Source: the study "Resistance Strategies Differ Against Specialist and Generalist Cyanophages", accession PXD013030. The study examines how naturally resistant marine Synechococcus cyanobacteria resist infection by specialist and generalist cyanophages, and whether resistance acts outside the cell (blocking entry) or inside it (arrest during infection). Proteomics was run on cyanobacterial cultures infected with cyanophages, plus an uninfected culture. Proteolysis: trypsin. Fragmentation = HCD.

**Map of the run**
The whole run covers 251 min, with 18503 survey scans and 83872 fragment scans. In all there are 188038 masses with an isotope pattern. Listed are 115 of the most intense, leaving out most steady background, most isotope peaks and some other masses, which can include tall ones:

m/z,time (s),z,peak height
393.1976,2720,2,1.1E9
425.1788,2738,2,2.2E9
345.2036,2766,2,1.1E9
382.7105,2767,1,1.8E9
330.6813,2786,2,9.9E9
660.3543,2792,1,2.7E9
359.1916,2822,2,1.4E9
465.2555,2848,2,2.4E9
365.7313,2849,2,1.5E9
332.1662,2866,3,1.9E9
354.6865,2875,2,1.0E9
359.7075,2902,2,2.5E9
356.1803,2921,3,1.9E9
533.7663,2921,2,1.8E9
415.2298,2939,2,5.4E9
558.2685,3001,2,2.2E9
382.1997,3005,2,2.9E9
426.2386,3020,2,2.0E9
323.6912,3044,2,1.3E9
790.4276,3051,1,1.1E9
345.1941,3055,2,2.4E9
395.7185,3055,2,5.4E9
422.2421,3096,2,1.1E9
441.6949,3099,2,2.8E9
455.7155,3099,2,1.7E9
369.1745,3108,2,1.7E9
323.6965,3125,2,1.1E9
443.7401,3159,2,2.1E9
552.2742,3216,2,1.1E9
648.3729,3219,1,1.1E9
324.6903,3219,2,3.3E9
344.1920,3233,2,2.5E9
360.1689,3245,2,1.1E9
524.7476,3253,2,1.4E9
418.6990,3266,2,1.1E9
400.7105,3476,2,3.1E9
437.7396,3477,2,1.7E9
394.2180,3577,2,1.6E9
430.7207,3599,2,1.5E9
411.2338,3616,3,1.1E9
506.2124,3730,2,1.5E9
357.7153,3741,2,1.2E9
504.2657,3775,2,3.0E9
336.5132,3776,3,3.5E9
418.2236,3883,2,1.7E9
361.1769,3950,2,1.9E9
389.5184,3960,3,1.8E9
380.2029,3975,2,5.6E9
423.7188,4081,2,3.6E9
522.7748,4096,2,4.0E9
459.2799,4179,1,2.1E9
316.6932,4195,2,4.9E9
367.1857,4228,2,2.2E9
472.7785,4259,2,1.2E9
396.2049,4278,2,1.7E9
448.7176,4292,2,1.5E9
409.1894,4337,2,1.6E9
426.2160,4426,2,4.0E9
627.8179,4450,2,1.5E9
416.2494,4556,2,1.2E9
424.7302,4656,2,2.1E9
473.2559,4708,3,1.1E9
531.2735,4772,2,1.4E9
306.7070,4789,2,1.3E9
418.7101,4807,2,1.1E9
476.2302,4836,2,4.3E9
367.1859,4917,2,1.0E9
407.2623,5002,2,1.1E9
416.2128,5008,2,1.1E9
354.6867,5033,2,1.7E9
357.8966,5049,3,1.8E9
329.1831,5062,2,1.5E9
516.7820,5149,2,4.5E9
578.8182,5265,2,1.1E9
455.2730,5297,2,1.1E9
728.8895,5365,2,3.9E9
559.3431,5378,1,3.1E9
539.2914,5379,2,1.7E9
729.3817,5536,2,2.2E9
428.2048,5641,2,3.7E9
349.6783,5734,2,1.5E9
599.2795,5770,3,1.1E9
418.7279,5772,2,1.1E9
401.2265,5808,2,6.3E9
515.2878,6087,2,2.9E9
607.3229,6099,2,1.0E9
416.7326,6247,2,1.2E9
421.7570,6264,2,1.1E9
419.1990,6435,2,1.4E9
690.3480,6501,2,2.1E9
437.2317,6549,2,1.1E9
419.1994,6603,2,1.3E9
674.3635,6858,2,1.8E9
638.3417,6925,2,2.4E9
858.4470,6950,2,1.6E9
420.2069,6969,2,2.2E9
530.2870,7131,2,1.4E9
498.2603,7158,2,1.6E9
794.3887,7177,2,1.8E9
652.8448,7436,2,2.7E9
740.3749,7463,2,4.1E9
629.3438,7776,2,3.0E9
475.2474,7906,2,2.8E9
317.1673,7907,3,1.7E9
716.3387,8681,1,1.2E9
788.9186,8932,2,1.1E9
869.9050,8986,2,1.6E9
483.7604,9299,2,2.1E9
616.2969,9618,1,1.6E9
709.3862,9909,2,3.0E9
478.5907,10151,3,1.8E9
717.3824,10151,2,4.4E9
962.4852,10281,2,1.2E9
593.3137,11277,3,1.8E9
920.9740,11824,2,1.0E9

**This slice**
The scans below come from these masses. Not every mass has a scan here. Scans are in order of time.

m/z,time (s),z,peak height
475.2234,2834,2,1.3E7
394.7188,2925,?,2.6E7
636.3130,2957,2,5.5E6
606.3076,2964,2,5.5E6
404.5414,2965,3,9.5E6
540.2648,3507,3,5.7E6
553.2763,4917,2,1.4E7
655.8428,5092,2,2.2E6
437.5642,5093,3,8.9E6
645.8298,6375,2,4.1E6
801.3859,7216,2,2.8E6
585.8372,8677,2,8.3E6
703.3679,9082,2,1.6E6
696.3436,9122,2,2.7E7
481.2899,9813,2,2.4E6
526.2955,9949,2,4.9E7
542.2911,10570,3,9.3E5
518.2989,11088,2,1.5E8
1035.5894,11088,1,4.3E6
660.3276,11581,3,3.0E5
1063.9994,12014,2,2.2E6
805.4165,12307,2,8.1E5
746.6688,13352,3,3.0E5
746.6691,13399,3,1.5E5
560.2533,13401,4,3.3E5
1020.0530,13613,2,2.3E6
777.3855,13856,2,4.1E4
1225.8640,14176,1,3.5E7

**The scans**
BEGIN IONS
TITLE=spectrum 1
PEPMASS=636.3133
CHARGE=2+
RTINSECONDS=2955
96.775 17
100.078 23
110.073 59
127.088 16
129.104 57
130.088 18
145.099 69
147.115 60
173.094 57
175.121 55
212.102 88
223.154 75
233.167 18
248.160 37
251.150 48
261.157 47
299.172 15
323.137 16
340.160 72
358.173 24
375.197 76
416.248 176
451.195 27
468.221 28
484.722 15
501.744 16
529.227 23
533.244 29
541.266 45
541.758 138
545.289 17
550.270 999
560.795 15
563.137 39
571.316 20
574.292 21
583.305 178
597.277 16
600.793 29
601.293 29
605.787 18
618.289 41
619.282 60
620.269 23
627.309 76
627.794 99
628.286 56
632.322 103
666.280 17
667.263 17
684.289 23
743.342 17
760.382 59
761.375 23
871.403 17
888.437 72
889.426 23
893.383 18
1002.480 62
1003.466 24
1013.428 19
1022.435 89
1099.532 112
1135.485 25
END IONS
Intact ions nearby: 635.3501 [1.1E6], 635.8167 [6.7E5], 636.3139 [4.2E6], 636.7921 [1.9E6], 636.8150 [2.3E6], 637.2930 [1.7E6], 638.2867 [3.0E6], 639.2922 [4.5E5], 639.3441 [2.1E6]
ID: ATPNQQSEPATK 0.99
Annotation:
147.115,y1
248.160,y2
416.248,y4
545.289,y5
632.322,y6
760.382,y7
888.437,y8
1002.480,y9
501.744,y9^2
1099.532,y10
550.270,y10^2
600.793,y11^2
173.094,b2
130.088,y1-NH3
541.266,y10-H2O^2
541.758,y10-NH3^2
145.099,a2
627.309,prec-H2O^2
627.794,prec-NH3^2
212.102,PN internal
340.160,PNQ internal
468.221,PNQQ internal
684.289,PNQQSE internal
601.293,y11^2 iso1

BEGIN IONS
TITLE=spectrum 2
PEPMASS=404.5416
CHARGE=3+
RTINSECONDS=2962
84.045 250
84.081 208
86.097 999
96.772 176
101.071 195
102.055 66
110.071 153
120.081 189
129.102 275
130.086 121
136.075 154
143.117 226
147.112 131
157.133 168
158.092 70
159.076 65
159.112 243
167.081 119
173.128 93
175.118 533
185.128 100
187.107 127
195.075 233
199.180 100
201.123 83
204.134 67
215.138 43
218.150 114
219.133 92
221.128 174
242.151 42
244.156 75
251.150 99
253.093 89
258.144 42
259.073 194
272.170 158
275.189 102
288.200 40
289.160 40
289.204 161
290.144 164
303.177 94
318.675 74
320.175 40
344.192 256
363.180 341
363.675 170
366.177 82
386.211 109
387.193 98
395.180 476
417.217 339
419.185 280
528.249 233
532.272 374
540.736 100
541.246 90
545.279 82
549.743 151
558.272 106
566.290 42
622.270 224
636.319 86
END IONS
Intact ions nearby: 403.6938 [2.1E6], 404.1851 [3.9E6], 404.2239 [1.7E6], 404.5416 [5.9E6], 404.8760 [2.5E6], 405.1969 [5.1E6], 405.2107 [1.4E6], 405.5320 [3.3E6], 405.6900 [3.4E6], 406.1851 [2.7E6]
ID: LLHDSTQNQR 0.99
Annotation:
175.118,y1
303.177,y2
417.217,y3
545.279,y4
566.290,b5
158.092,y1-NH3
528.249,y4-NH3
541.246,y9-NH3^2
199.180,a2
366.177,LHD internal
84.045,imm Q-NH3
86.097,imm L/I
101.071,imm Q
110.071,imm H

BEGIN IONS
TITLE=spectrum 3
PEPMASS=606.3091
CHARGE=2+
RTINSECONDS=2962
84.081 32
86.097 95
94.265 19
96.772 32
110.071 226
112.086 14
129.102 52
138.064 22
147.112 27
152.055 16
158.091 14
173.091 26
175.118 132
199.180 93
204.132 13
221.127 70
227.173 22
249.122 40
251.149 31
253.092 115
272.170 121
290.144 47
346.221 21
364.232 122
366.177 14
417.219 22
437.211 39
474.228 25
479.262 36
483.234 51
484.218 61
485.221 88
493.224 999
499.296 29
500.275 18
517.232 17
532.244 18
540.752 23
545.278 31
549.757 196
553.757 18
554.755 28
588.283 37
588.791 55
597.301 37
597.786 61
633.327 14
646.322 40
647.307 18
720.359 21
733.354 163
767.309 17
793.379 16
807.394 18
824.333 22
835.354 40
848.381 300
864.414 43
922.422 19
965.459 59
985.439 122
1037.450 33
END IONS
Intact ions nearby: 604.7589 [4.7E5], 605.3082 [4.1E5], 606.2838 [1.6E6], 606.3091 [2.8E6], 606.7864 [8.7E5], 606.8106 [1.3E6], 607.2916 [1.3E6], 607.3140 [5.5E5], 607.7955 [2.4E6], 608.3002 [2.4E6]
The same neutral mass as scan 2, in a different charge state and at about the same time. Recurring here: scan 2's y1, y3 and y4.
ID: LLHDSTQNQR 0.99
Annotation:
175.118,y1
417.219,y3
545.278,y4
646.322,y5
733.354,y6
848.381,y7
985.439,y8
493.224,y8^2
227.173,b2
364.232,b3
479.262,b4
158.091,y1-NH3
484.218,y8-H2O^2
346.221,b3-H2O
199.180,a2
597.301,prec-H2O^2
251.149,LH internal
253.092,HD internal
366.177,LHD internal
86.097,imm L/I
110.071,imm H
112.086,imm R-NH3

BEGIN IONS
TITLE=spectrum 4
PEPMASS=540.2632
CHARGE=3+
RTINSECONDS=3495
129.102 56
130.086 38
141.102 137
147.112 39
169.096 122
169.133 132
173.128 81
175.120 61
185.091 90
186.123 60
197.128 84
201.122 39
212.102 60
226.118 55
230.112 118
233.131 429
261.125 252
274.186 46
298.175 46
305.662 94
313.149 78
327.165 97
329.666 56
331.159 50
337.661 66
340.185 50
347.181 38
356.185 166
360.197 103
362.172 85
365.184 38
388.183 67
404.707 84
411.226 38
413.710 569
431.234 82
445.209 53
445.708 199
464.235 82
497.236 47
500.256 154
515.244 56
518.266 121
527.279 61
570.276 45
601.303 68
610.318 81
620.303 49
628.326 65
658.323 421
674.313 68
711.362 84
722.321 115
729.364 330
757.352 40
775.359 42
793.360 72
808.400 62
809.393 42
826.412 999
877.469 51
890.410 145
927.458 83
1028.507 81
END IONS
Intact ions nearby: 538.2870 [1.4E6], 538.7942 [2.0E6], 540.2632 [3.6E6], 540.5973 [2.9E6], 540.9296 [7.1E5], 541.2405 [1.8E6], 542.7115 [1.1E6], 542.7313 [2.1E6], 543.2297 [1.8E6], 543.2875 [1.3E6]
ID: no peptide assigned

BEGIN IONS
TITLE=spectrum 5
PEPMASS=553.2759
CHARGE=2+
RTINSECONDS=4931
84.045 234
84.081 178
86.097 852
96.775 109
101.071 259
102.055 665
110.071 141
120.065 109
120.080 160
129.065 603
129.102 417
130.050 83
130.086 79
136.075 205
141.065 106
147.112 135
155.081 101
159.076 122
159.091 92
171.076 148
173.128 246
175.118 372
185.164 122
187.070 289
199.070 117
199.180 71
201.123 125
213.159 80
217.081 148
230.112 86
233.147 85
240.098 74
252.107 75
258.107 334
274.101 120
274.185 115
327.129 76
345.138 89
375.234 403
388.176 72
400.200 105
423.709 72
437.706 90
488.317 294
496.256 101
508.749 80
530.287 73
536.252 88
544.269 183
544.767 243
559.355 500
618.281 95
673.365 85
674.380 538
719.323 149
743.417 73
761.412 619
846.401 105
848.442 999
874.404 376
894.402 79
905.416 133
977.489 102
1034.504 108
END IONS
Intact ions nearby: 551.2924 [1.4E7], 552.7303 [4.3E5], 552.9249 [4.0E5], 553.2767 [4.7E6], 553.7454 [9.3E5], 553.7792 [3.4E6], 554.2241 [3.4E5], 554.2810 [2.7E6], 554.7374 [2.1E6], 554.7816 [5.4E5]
ID: AGESSDALTVR 0.99
Annotation:
175.118,y1
274.185,y2
375.234,y3
488.317,y4
559.355,y5
674.380,y6
761.412,y7
848.442,y8
977.489,y9
1034.504,y10
129.065,b2
258.107,b3
345.138,b4
508.749,y10-H2O^2
240.098,b3-H2O
327.129,b4-H2O
101.071,a2
230.112,a3
544.269,prec-H2O^2
544.767,prec-NH3^2
159.076,GE-CO internal
173.128,TV-CO internal
187.070,GE internal
199.070,ES-H2O internal
201.123,TV internal
217.081,ES internal
274.101,GES internal
84.045,imm E-H2O
86.097,imm L/I
102.055,imm E

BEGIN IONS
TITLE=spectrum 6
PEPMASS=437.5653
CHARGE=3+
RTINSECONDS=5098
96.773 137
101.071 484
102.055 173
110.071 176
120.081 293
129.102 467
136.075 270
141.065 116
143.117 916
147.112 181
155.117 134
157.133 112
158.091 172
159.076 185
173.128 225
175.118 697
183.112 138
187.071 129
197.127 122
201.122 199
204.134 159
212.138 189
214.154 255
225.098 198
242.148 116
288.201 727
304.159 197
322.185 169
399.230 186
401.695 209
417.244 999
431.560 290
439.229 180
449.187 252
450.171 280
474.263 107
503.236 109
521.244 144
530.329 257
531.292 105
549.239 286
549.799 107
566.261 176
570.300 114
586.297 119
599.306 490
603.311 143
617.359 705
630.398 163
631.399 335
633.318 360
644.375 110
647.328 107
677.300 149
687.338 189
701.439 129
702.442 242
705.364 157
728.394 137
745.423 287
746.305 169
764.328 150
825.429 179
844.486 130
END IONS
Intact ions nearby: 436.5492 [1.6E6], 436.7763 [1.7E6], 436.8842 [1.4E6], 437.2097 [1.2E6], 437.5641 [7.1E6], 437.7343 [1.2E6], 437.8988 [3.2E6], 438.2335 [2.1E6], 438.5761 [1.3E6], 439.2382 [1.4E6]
ID: QNSHVQSIELR 0.99
Annotation:
175.118,y1
288.201,y2
417.244,y3
530.329,y4
617.359,y5
745.423,y6
844.486,y7
566.261,b5
158.091,y1-NH3
399.230,y3-H2O
728.394,y6-NH3
225.098,b2-H2O
449.187,b4-H2O
450.171,b4-NH3
549.239,b5-NH3
677.300,b6-NH3
764.328,b7-NH3
503.236,b9-H2O^2
101.071,a1
431.560,prec-H2O^3
173.128,SI-CO internal
183.112,SI-H2O internal
201.122,SI internal
102.055,imm E
110.071,imm H

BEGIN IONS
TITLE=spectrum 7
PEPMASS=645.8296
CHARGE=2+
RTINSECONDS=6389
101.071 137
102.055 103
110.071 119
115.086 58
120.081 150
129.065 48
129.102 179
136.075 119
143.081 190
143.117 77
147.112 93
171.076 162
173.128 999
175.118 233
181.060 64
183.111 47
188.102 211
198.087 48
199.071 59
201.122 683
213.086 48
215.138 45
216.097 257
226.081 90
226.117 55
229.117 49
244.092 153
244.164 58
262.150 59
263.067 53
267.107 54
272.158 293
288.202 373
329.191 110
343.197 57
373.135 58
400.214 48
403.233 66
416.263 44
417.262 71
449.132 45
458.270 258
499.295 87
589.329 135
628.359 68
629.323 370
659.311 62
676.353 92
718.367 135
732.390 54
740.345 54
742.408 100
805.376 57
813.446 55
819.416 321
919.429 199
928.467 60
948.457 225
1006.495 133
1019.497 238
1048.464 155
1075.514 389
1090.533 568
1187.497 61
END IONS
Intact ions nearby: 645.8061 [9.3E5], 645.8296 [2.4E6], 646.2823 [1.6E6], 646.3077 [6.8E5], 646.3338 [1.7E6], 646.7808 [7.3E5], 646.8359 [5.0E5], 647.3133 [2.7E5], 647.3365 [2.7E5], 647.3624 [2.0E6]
ID: TVAAETESVDIR 0.99
Annotation:
175.118,y1
288.202,y2
403.233,y3
589.329,y5
718.367,y6
819.416,y7
948.457,y8
1019.497,y9
1090.533,y10
201.122,b2
272.158,b3
343.197,b4
183.111,b2-H2O
173.128,a2
244.164,a3
115.086,AA-CO internal
143.081,AA internal
229.117,DI internal
102.055,imm E

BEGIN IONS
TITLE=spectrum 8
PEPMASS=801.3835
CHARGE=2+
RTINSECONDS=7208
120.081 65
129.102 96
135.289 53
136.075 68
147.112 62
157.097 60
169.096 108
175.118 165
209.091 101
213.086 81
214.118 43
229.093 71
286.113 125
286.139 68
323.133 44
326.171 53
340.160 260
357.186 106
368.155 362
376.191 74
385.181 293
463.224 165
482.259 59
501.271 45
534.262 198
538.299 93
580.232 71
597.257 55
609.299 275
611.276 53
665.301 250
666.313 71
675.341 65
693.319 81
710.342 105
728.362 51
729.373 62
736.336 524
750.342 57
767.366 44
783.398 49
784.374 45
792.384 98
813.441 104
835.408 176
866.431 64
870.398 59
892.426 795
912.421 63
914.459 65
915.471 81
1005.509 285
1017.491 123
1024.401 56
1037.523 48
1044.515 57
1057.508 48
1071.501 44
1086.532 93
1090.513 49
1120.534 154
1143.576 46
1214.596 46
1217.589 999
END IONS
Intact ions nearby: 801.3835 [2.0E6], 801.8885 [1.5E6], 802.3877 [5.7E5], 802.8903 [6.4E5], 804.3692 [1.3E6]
ID: VGGGNPDLGVAMASSNR 0.99
Annotation:
175.118,y1
376.191,y3
463.224,y4
534.262,y5
665.301,y6
736.336,y7
835.408,y8
892.426,y9
1005.509,y10
1120.534,y11
1217.589,y12
609.299,y12^2
666.313,y13^2
157.097,b2
214.118,b3
385.181,b5
597.257,b7
710.342,b8
767.366,b9
866.431,b10
368.155,b5-NH3
580.232,b7-NH3
693.319,b8-NH3
750.342,b9-NH3
129.102,a2
357.186,a5
792.384,prec-H2O^2
213.086,PD internal
229.093,GGN internal
286.113,GGGN internal
286.139,DLG internal
326.171,PDL internal
482.259,PDLGV internal

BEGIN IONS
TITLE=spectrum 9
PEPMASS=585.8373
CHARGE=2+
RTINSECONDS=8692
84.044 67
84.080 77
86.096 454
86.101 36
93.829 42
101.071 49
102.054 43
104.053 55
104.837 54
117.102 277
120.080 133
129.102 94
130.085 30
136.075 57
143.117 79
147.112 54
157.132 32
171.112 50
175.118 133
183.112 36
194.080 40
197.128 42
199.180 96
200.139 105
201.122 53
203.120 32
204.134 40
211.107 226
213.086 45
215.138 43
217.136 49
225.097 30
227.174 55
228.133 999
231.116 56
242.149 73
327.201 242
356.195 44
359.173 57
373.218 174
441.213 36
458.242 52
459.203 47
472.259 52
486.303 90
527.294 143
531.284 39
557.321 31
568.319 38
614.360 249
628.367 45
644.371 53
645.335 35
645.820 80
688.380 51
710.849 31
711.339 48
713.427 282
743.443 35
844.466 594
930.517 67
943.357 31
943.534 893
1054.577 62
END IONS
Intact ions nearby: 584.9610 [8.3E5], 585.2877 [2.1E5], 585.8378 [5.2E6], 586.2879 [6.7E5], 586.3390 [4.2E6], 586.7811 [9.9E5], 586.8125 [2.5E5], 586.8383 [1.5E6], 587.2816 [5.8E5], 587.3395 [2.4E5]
ID: VQVMVQLPTR 0.99
Annotation:
175.118,y1
373.218,y3
486.303,y4
614.360,y5
713.427,y6
844.466,y7
943.534,y8
228.133,b2
327.201,b3
458.242,b4
356.195,y3-NH3
527.294,y9-H2O^2
211.107,b2-NH3
441.213,b4-NH3
200.139,a2
203.120,VM-CO internal
231.116,VM internal
242.149,QL internal
359.173,QVM internal
472.259,MVQL internal
84.044,imm Q-NH3
86.096,imm L/I
101.071,imm Q
104.053,imm M

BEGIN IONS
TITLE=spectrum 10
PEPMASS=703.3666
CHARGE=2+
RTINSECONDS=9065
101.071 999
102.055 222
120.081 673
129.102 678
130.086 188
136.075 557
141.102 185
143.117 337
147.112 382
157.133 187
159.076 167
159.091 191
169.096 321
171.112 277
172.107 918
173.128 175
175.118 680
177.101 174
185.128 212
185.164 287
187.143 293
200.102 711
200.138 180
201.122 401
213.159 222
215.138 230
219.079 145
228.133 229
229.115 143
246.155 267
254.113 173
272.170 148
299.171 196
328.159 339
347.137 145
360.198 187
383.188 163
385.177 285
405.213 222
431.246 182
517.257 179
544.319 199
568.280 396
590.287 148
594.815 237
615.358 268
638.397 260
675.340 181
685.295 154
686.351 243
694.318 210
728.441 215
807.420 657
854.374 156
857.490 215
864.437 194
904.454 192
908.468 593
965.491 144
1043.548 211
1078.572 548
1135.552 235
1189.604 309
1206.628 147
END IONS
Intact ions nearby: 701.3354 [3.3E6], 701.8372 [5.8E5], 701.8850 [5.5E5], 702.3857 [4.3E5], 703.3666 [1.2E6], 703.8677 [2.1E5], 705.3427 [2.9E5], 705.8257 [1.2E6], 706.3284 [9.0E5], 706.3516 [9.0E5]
ID: (+57.02)-AAQGITPFTDLSK 0.70
Annotation:
147.112,y1
807.420,y7
908.468,y8
1078.572,y10
1206.628,y11
200.102,b2
328.159,b3
385.177,b4
129.102,y1-H2O
130.086,y1-NH3
1189.604,y11-NH3
594.815,y11-H2O^2
101.071,a1
172.107,a2
299.171,QGI internal
120.081,imm F

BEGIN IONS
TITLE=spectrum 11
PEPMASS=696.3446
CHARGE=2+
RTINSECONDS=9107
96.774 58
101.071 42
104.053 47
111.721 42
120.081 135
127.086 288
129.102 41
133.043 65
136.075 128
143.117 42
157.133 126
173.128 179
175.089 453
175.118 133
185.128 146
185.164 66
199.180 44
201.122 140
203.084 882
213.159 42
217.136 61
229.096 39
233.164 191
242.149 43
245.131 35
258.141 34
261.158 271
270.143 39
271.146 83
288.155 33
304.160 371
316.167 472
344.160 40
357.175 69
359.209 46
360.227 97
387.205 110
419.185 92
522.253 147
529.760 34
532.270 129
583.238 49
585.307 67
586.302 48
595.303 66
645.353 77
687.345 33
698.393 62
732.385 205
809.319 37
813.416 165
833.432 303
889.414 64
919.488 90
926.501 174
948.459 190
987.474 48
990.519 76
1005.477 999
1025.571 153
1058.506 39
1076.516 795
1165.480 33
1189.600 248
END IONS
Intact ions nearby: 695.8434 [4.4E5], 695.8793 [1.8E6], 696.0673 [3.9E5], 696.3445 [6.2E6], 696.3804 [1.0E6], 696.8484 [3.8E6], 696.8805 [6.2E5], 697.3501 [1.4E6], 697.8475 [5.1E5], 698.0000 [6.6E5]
ID: AMLAGDTSILDER 0.99
Annotation:
175.118,y1
304.160,y2
419.185,y3
532.270,y4
645.353,y5
732.385,y6
833.432,y7
948.459,y8
1005.477,y9
1076.516,y10
1189.600,y11
595.303,y11^2
203.084,b2
316.167,b3
387.205,b4
987.474,y9-H2O
1058.506,y10-H2O
529.760,y10-H2O^2
586.302,y11-H2O^2
175.089,a2
359.209,a4
157.133,LA-CO internal
173.128,SI-CO internal
185.128,LA internal
201.122,SI internal
217.136,ML-CO internal
242.149,LAG internal
245.131,ML internal
357.175,LAGD internal
104.053,imm M

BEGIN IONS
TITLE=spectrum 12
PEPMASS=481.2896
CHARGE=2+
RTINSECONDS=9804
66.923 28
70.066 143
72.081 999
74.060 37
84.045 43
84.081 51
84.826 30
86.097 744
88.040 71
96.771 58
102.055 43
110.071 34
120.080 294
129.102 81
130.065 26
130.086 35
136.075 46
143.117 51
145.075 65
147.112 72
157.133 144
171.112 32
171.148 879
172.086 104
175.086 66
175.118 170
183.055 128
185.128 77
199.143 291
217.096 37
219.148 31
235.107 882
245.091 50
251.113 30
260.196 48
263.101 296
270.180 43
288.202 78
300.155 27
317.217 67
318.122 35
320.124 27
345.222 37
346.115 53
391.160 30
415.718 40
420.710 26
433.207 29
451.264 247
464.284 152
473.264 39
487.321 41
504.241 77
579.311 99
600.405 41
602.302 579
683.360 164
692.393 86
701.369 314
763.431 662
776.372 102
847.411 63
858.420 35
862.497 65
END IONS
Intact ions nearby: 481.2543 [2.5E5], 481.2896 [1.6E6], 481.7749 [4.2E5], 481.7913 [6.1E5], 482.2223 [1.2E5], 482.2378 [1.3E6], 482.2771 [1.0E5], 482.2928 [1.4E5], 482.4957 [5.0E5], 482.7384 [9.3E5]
ID: VVAIDFGIK 0.99
Annotation:
147.112,y1
260.196,y2
317.217,y3
464.284,y4
579.311,y5
692.393,y6
763.431,y7
862.497,y8
199.143,b2
270.180,b3
129.102,y1-H2O
130.086,y1-NH3
171.148,a2
143.117,VA-CO internal
157.133,AI-CO internal
171.112,VA internal
185.128,AI internal
235.107,DF-CO internal
263.101,DF internal
300.155,AID internal
320.124,DFG internal
433.207,IDFG internal
72.081,imm V
84.081,imm K-NH3
86.097,imm L/I
88.040,imm D
120.080,imm F

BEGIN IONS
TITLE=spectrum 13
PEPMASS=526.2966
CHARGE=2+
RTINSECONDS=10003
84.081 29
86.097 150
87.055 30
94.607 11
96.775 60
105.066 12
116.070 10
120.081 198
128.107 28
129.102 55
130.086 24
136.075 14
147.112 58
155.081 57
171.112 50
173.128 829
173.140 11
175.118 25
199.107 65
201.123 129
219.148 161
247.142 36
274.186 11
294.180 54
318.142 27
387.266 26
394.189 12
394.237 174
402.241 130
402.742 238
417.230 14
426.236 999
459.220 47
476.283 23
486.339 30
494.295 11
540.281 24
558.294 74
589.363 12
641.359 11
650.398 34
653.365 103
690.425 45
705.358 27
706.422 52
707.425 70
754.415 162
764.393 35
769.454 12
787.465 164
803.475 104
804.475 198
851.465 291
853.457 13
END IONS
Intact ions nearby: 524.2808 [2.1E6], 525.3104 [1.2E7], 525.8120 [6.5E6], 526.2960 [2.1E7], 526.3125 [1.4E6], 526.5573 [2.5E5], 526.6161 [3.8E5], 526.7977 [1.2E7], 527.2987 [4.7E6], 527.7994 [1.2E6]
ID: SIPTLM(+15.99)VFK 0.99
Annotation:
147.112,y1
294.180,y2
540.281,y4
653.365,y5
754.415,y6
851.465,y7
426.236,y7^2
201.123,b2
129.102,y1-H2O
130.086,y1-NH3
476.283,y4-CH4SO
787.465,y7-CH4SO
394.237,y7-CH4SO^2
417.230,y7-H2O^2
494.295,b5-H2O
173.128,a2
171.112,PT-CO internal
199.107,PT internal
219.148,VF-CO internal
247.142,VF internal
558.294,PTLM(+15.99)V internal
705.358,PTLM(+15.99)VF internal
84.081,imm K-NH3
86.097,imm L/I
120.081,imm F

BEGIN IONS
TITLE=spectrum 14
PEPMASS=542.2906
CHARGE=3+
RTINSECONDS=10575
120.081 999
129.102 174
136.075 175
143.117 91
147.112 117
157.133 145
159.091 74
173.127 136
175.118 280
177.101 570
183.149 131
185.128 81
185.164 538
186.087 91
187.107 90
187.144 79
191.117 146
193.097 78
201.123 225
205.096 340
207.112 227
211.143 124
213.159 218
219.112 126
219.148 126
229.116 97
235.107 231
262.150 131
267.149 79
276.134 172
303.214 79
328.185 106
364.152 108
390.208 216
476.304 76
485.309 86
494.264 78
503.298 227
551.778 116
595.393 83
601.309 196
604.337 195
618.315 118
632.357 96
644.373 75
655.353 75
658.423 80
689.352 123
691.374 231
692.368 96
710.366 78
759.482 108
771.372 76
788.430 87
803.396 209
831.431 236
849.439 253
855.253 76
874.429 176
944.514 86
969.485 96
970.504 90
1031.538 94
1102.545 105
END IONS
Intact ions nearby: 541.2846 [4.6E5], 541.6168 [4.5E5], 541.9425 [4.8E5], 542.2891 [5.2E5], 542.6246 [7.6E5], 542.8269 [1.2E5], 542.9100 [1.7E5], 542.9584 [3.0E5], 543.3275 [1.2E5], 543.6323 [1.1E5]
ID: VLSFESIGTSTLQSR 0.99
Annotation:
175.118,y1
262.150,y2
390.208,y3
604.337,y5
691.374,y6
849.439,y8
213.159,b2
831.431,y8-H2O
944.514,y9-H2O
1031.538,y10-H2O
185.164,a2
120.081,imm F

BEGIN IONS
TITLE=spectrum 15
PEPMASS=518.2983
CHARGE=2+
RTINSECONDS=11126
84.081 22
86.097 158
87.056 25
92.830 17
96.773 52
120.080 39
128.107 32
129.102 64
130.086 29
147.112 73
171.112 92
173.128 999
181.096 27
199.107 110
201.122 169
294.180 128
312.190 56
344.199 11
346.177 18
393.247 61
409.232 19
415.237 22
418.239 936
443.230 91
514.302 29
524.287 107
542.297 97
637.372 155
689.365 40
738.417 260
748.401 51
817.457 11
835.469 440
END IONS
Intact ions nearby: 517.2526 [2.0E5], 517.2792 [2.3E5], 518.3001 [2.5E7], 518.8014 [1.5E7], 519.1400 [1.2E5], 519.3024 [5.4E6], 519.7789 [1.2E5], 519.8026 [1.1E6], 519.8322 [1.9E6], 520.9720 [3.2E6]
Against scan 13, this peptide measures about 16.00 Da lighter. The peaks in common include scan 13's b2, y1 and y2. Shifted by that mass, divided by the ion's charge: scan 13's y4 to 524.287, y5 to 637.372, y6 to 738.417, y7 to 835.469, y7^2 to 418.239.
ID: SIPTLMVFK 0.99
Annotation:
147.112,y1
294.180,y2
393.247,y3
524.287,y4
637.372,y5
738.417,y6
835.469,y7
418.239,y7^2
201.122,b2
129.102,y1-H2O
130.086,y1-NH3
817.457,y7-H2O
409.232,y7-H2O^2
173.128,a2
171.112,PT-CO internal
181.096,PT-H2O internal
199.107,PT internal
312.190,IPT internal
344.199,LMV internal
346.177,TLM internal
443.230,PTLM internal
542.297,PTLMV internal
689.365,PTLMVF internal
84.081,imm K-NH3
86.097,imm L/I
120.080,imm F

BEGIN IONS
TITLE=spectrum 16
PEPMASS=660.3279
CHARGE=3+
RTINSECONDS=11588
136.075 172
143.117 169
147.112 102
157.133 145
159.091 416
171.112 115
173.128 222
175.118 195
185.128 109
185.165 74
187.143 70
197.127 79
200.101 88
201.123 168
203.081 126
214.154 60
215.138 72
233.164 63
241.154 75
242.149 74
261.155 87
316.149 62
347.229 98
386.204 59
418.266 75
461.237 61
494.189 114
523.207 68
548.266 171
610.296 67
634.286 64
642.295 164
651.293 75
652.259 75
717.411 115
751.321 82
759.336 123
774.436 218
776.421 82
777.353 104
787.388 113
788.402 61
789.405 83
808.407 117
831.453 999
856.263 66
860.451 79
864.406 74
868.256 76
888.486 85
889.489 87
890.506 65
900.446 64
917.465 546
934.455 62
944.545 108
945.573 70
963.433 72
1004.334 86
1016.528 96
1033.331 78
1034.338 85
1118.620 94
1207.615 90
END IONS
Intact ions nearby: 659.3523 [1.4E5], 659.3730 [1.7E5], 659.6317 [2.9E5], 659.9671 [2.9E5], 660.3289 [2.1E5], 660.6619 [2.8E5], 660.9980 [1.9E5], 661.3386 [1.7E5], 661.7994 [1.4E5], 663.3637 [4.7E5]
ID: QGSATFGQWVGAQLSAENK 0.90
Annotation:
147.112,y1
261.155,y2
461.237,y4
548.266,y5
789.405,y7
860.451,y8
917.465,y9
1016.528,y10
777.353,b8
963.433,b9
386.204,y7-H2O^2
900.446,y9-NH3
759.336,b8-H2O
159.091,imm W

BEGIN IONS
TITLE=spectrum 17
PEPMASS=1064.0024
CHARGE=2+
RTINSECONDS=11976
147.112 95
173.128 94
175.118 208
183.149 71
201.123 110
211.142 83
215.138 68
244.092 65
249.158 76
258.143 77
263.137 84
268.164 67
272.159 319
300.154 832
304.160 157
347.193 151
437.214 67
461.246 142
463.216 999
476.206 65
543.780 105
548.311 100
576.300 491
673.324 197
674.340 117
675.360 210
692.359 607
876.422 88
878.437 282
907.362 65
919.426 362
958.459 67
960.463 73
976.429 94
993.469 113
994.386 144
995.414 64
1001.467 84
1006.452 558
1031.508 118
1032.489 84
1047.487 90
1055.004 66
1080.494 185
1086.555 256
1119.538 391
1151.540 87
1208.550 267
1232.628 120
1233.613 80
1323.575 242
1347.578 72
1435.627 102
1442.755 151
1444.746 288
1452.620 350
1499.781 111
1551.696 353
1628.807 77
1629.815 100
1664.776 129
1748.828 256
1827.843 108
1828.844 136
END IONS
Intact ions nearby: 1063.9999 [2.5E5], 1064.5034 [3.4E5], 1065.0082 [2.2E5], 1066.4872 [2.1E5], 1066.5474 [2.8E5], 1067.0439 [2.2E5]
ID: (+57.02)-IEYIVEDGASDWPTFAEK 0.70 or IE(+57.02)YIVEDGASDWPTFAEK 0.05
Annotation (best match):
147.112,y1
347.193,y3
692.359,y6
878.437,y7
993.469,y8
1080.494,y9
1151.540,y10
1208.550,y11
1323.575,y12
1452.620,y13
1551.696,y14
1664.776,y15
1827.843,y16
300.154,b2
463.216,b3
576.300,b4
675.360,b5
919.426,b7
1047.487,b9
1435.627,b12
258.143,y2-H2O
674.340,y6-H2O
976.429,y8-NH3
958.459,b8-H2O
272.159,a2
1055.004,prec-H2O^2
244.092,DGA internal
1828.844,y16 iso1

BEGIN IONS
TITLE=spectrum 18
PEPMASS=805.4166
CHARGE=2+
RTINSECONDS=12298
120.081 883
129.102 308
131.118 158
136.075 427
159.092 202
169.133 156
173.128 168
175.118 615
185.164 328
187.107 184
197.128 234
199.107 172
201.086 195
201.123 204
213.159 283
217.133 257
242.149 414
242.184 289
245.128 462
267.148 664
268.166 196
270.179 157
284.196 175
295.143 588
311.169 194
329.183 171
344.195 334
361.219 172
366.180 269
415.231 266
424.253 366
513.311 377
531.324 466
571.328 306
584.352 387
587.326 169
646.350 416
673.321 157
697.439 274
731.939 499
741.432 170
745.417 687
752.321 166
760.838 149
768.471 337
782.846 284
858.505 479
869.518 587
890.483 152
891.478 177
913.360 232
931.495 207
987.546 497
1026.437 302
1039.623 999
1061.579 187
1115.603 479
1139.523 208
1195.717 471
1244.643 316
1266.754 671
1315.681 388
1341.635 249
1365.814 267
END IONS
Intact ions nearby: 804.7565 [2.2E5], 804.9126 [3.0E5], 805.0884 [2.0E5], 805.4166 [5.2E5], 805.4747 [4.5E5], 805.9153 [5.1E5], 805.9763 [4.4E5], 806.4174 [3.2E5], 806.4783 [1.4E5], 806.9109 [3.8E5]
ID: VLAWILYC(+57.02)NDVDK as its M+1 isotope 0.60
Annotation:
913.360,y7
1026.437,y8
1139.523,y9
213.159,b2
284.196,b3
129.102,y1-H2O
185.164,a2
136.075,imm Y
159.092,imm W

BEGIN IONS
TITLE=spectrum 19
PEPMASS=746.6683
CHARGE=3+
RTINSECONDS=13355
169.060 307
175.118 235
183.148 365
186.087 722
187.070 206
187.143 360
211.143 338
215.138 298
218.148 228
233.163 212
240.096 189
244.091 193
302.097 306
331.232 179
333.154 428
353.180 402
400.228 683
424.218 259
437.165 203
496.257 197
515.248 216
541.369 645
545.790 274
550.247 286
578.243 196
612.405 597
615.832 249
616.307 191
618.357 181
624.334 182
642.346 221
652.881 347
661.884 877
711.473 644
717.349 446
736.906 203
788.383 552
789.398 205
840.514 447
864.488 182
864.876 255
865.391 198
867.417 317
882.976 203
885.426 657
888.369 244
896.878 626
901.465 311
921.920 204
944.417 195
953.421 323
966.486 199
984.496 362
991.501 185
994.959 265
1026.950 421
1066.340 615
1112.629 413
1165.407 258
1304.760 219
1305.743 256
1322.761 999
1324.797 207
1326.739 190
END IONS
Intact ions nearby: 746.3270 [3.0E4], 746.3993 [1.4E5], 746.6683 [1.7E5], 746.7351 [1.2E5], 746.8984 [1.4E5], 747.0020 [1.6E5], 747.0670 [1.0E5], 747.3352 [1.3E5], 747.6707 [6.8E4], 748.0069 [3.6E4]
ID: GQFISTSEIDALAAM(+15.99)VSDSNK with a calcium ion in place of two protons (+37.947 Da); the site is not settled 0.40
Annotation:
550.247,y5
896.878,y17^2
953.421,y18^2
1026.950,y19^2
186.087,b2
333.154,b3
864.876,y17-CH4SO^2
888.369,y17-NH3^2
944.417,y18-H2O^2
994.959,y19-CH4SO^2
169.060,b2-NH3
616.307,b6-H2O

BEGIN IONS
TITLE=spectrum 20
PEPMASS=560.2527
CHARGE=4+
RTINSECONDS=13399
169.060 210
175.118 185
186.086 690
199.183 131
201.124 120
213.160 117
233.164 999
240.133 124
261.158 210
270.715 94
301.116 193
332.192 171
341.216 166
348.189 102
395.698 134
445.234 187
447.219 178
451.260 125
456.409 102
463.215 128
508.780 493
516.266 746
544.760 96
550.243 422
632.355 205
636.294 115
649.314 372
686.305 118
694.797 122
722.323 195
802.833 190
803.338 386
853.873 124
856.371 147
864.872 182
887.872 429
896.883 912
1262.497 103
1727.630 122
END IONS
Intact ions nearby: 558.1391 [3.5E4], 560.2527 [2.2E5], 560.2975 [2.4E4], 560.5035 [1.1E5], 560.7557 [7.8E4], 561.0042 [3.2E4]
ID: GQFISTSEIDALAAM(+15.99)VSDSNK with a calcium ion in place of two protons (+37.947 Da); the site is not settled 0.40
Annotation:
261.158,y2
348.189,y3
463.215,y4
550.243,y5
649.314,y6
694.797,y13^2
802.833,y15^2
896.883,y17^2
186.086,b2
686.305,y13-NH3^2
887.872,y17-H2O^2
169.060,b2-NH3

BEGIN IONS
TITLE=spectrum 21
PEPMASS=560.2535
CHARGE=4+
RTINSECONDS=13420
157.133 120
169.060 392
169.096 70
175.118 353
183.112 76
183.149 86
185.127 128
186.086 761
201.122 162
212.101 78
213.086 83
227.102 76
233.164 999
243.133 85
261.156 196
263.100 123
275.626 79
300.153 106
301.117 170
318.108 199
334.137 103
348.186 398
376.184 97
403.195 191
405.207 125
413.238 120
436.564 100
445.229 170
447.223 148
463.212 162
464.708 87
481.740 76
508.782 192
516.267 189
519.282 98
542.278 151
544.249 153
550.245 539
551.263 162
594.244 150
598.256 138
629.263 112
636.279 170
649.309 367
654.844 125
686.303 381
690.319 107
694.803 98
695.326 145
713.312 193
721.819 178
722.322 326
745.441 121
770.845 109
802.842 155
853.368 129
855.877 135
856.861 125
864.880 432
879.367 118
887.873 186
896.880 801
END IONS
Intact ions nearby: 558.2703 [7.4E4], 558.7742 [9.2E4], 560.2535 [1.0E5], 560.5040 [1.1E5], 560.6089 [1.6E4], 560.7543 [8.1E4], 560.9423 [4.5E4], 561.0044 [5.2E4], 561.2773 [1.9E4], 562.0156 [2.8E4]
ID: GQFISTSEIDALAAM(+15.99)VSDSNK + a potassium ion in place of a proton (+37.956 Da) (site open) 0.90
Annotation:
261.156,y2
348.186,y3
463.212,y4
550.245,y5
275.626,y5^2
649.309,y6
694.803,y13^2
802.842,y15^2
853.368,y16^2
896.880,y17^2
186.086,b2
629.263,y12-H2O^2
770.845,y15-CH4SO^2
864.880,y17-CH4SO^2
887.873,y17-H2O^2
169.060,b2-NH3

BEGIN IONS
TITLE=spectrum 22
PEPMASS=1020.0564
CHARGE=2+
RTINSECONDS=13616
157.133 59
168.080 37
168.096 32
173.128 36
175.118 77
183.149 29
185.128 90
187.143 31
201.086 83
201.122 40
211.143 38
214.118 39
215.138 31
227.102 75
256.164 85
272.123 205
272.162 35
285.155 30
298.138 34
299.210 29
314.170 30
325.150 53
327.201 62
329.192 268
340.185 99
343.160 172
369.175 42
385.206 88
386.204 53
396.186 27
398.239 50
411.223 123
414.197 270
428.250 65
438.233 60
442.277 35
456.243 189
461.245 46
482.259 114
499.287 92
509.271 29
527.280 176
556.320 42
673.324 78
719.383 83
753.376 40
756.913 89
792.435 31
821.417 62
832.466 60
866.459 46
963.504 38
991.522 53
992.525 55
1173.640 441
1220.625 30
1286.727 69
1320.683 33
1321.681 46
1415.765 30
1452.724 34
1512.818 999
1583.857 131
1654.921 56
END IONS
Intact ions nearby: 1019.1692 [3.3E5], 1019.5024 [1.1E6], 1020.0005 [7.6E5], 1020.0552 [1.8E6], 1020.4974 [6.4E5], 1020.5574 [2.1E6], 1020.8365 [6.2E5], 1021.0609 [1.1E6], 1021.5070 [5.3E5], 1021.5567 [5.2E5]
ID: AIAEAAPELPLMLYNIPGR 0.99
Annotation:
175.118,y1
329.192,y3
442.277,y4
556.320,y5
719.383,y6
832.466,y7
1173.640,y10
1286.727,y11
1415.765,y12
1512.818,y13
756.913,y13^2
1583.857,y14
792.435,y14^2
185.128,b2
256.164,b3
385.206,b4
456.243,b5
527.280,b6
753.376,b8
866.459,b9
963.504,b10
438.233,b5-H2O
509.271,b6-H2O
157.133,a2
428.250,a5
499.287,a6
183.149,LP-CO internal
201.086,AE internal
211.143,LP internal
227.102,PE internal
272.123,AEA internal
298.138,APE internal
314.170,IAE internal
340.185,PEL internal
343.160,AEAA internal
369.175,EAAP internal
411.223,APEL internal

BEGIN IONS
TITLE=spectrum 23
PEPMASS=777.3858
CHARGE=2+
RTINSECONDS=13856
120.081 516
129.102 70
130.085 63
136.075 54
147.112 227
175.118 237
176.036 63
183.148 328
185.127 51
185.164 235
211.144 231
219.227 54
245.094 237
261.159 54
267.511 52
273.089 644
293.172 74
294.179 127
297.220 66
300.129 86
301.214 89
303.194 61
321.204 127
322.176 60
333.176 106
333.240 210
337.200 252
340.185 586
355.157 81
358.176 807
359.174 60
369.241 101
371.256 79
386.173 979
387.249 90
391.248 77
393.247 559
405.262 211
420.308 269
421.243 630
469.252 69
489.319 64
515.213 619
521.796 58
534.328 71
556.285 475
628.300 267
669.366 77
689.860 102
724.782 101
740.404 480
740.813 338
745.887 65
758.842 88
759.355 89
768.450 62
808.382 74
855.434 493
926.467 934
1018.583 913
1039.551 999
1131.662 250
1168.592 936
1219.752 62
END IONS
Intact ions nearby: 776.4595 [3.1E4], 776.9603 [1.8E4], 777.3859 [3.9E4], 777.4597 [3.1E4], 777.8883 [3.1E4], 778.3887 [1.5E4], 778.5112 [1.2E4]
ID: (+27.99)-M(+15.99)PLEIADALSFFR 0.85
Annotation:
175.118,y1
469.252,y3
556.285,y4
669.366,y5
740.404,y6
855.434,y7
926.467,y8
1039.551,y9
1168.592,y10
689.860,y12^2
176.036,b1
273.089,b2
386.173,b3
515.213,b4
628.300,b5
322.176,b3-CH4SO
245.094,a2
358.176,a3
183.148,PL-CO internal
185.127,IA internal
211.144,PL internal
340.185,PLE internal
120.081,imm F

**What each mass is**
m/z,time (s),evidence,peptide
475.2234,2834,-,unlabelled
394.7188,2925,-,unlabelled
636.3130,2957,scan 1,ATPNQQSEPATK
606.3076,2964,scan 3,LLHDSTQNQR
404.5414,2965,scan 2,LLHDSTQNQR
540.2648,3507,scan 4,unlabelled
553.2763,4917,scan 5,AGESSDALTVR
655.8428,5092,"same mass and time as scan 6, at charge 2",QNSHVQSIELR
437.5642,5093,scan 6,QNSHVQSIELR
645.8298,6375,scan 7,TVAAETESVDIR
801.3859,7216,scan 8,VGGGNPDLGVAMASSNR
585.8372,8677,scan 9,VQVMVQLPTR
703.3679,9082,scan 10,(+57.02)-AAQGITPFTDLSK (uncertain)
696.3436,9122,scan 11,AMLAGDTSILDER
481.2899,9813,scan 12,VVAIDFGIK
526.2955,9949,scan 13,SIPTLM(+15.99)VFK
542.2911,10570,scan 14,VLSFESIGTSTLQSR
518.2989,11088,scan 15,SIPTLMVFK
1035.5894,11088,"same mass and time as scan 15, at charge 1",SIPTLMVFK
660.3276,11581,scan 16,QGSATFGQWVGAQLSAENK
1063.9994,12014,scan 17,(+57.02)-IEYIVEDGASDWPTFAEK (uncertain)
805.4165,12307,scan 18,VLAWILYC(+57.02)NDVDK as its M+1 isotope (uncertain)
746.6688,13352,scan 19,GQFISTSEIDALAAM(+15.99)VSDSNK + a calcium ion in place of two protons (+37.947 Da) (site open) (only a guess)
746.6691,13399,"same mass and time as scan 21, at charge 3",GQFISTSEIDALAAM(+15.99)VSDSNK with a potassium ion in place of a proton (+37.956 Da) (unlocalised)
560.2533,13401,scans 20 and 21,GQFISTSEIDALAAM(+15.99)VSDSNK with a potassium ion in place of a proton (+37.956 Da) (unlocalised)
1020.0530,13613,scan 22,AIAEAAPELPLMLYNIPGR
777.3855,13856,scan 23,(+27.99)-M(+15.99)PLEIADALSFFR
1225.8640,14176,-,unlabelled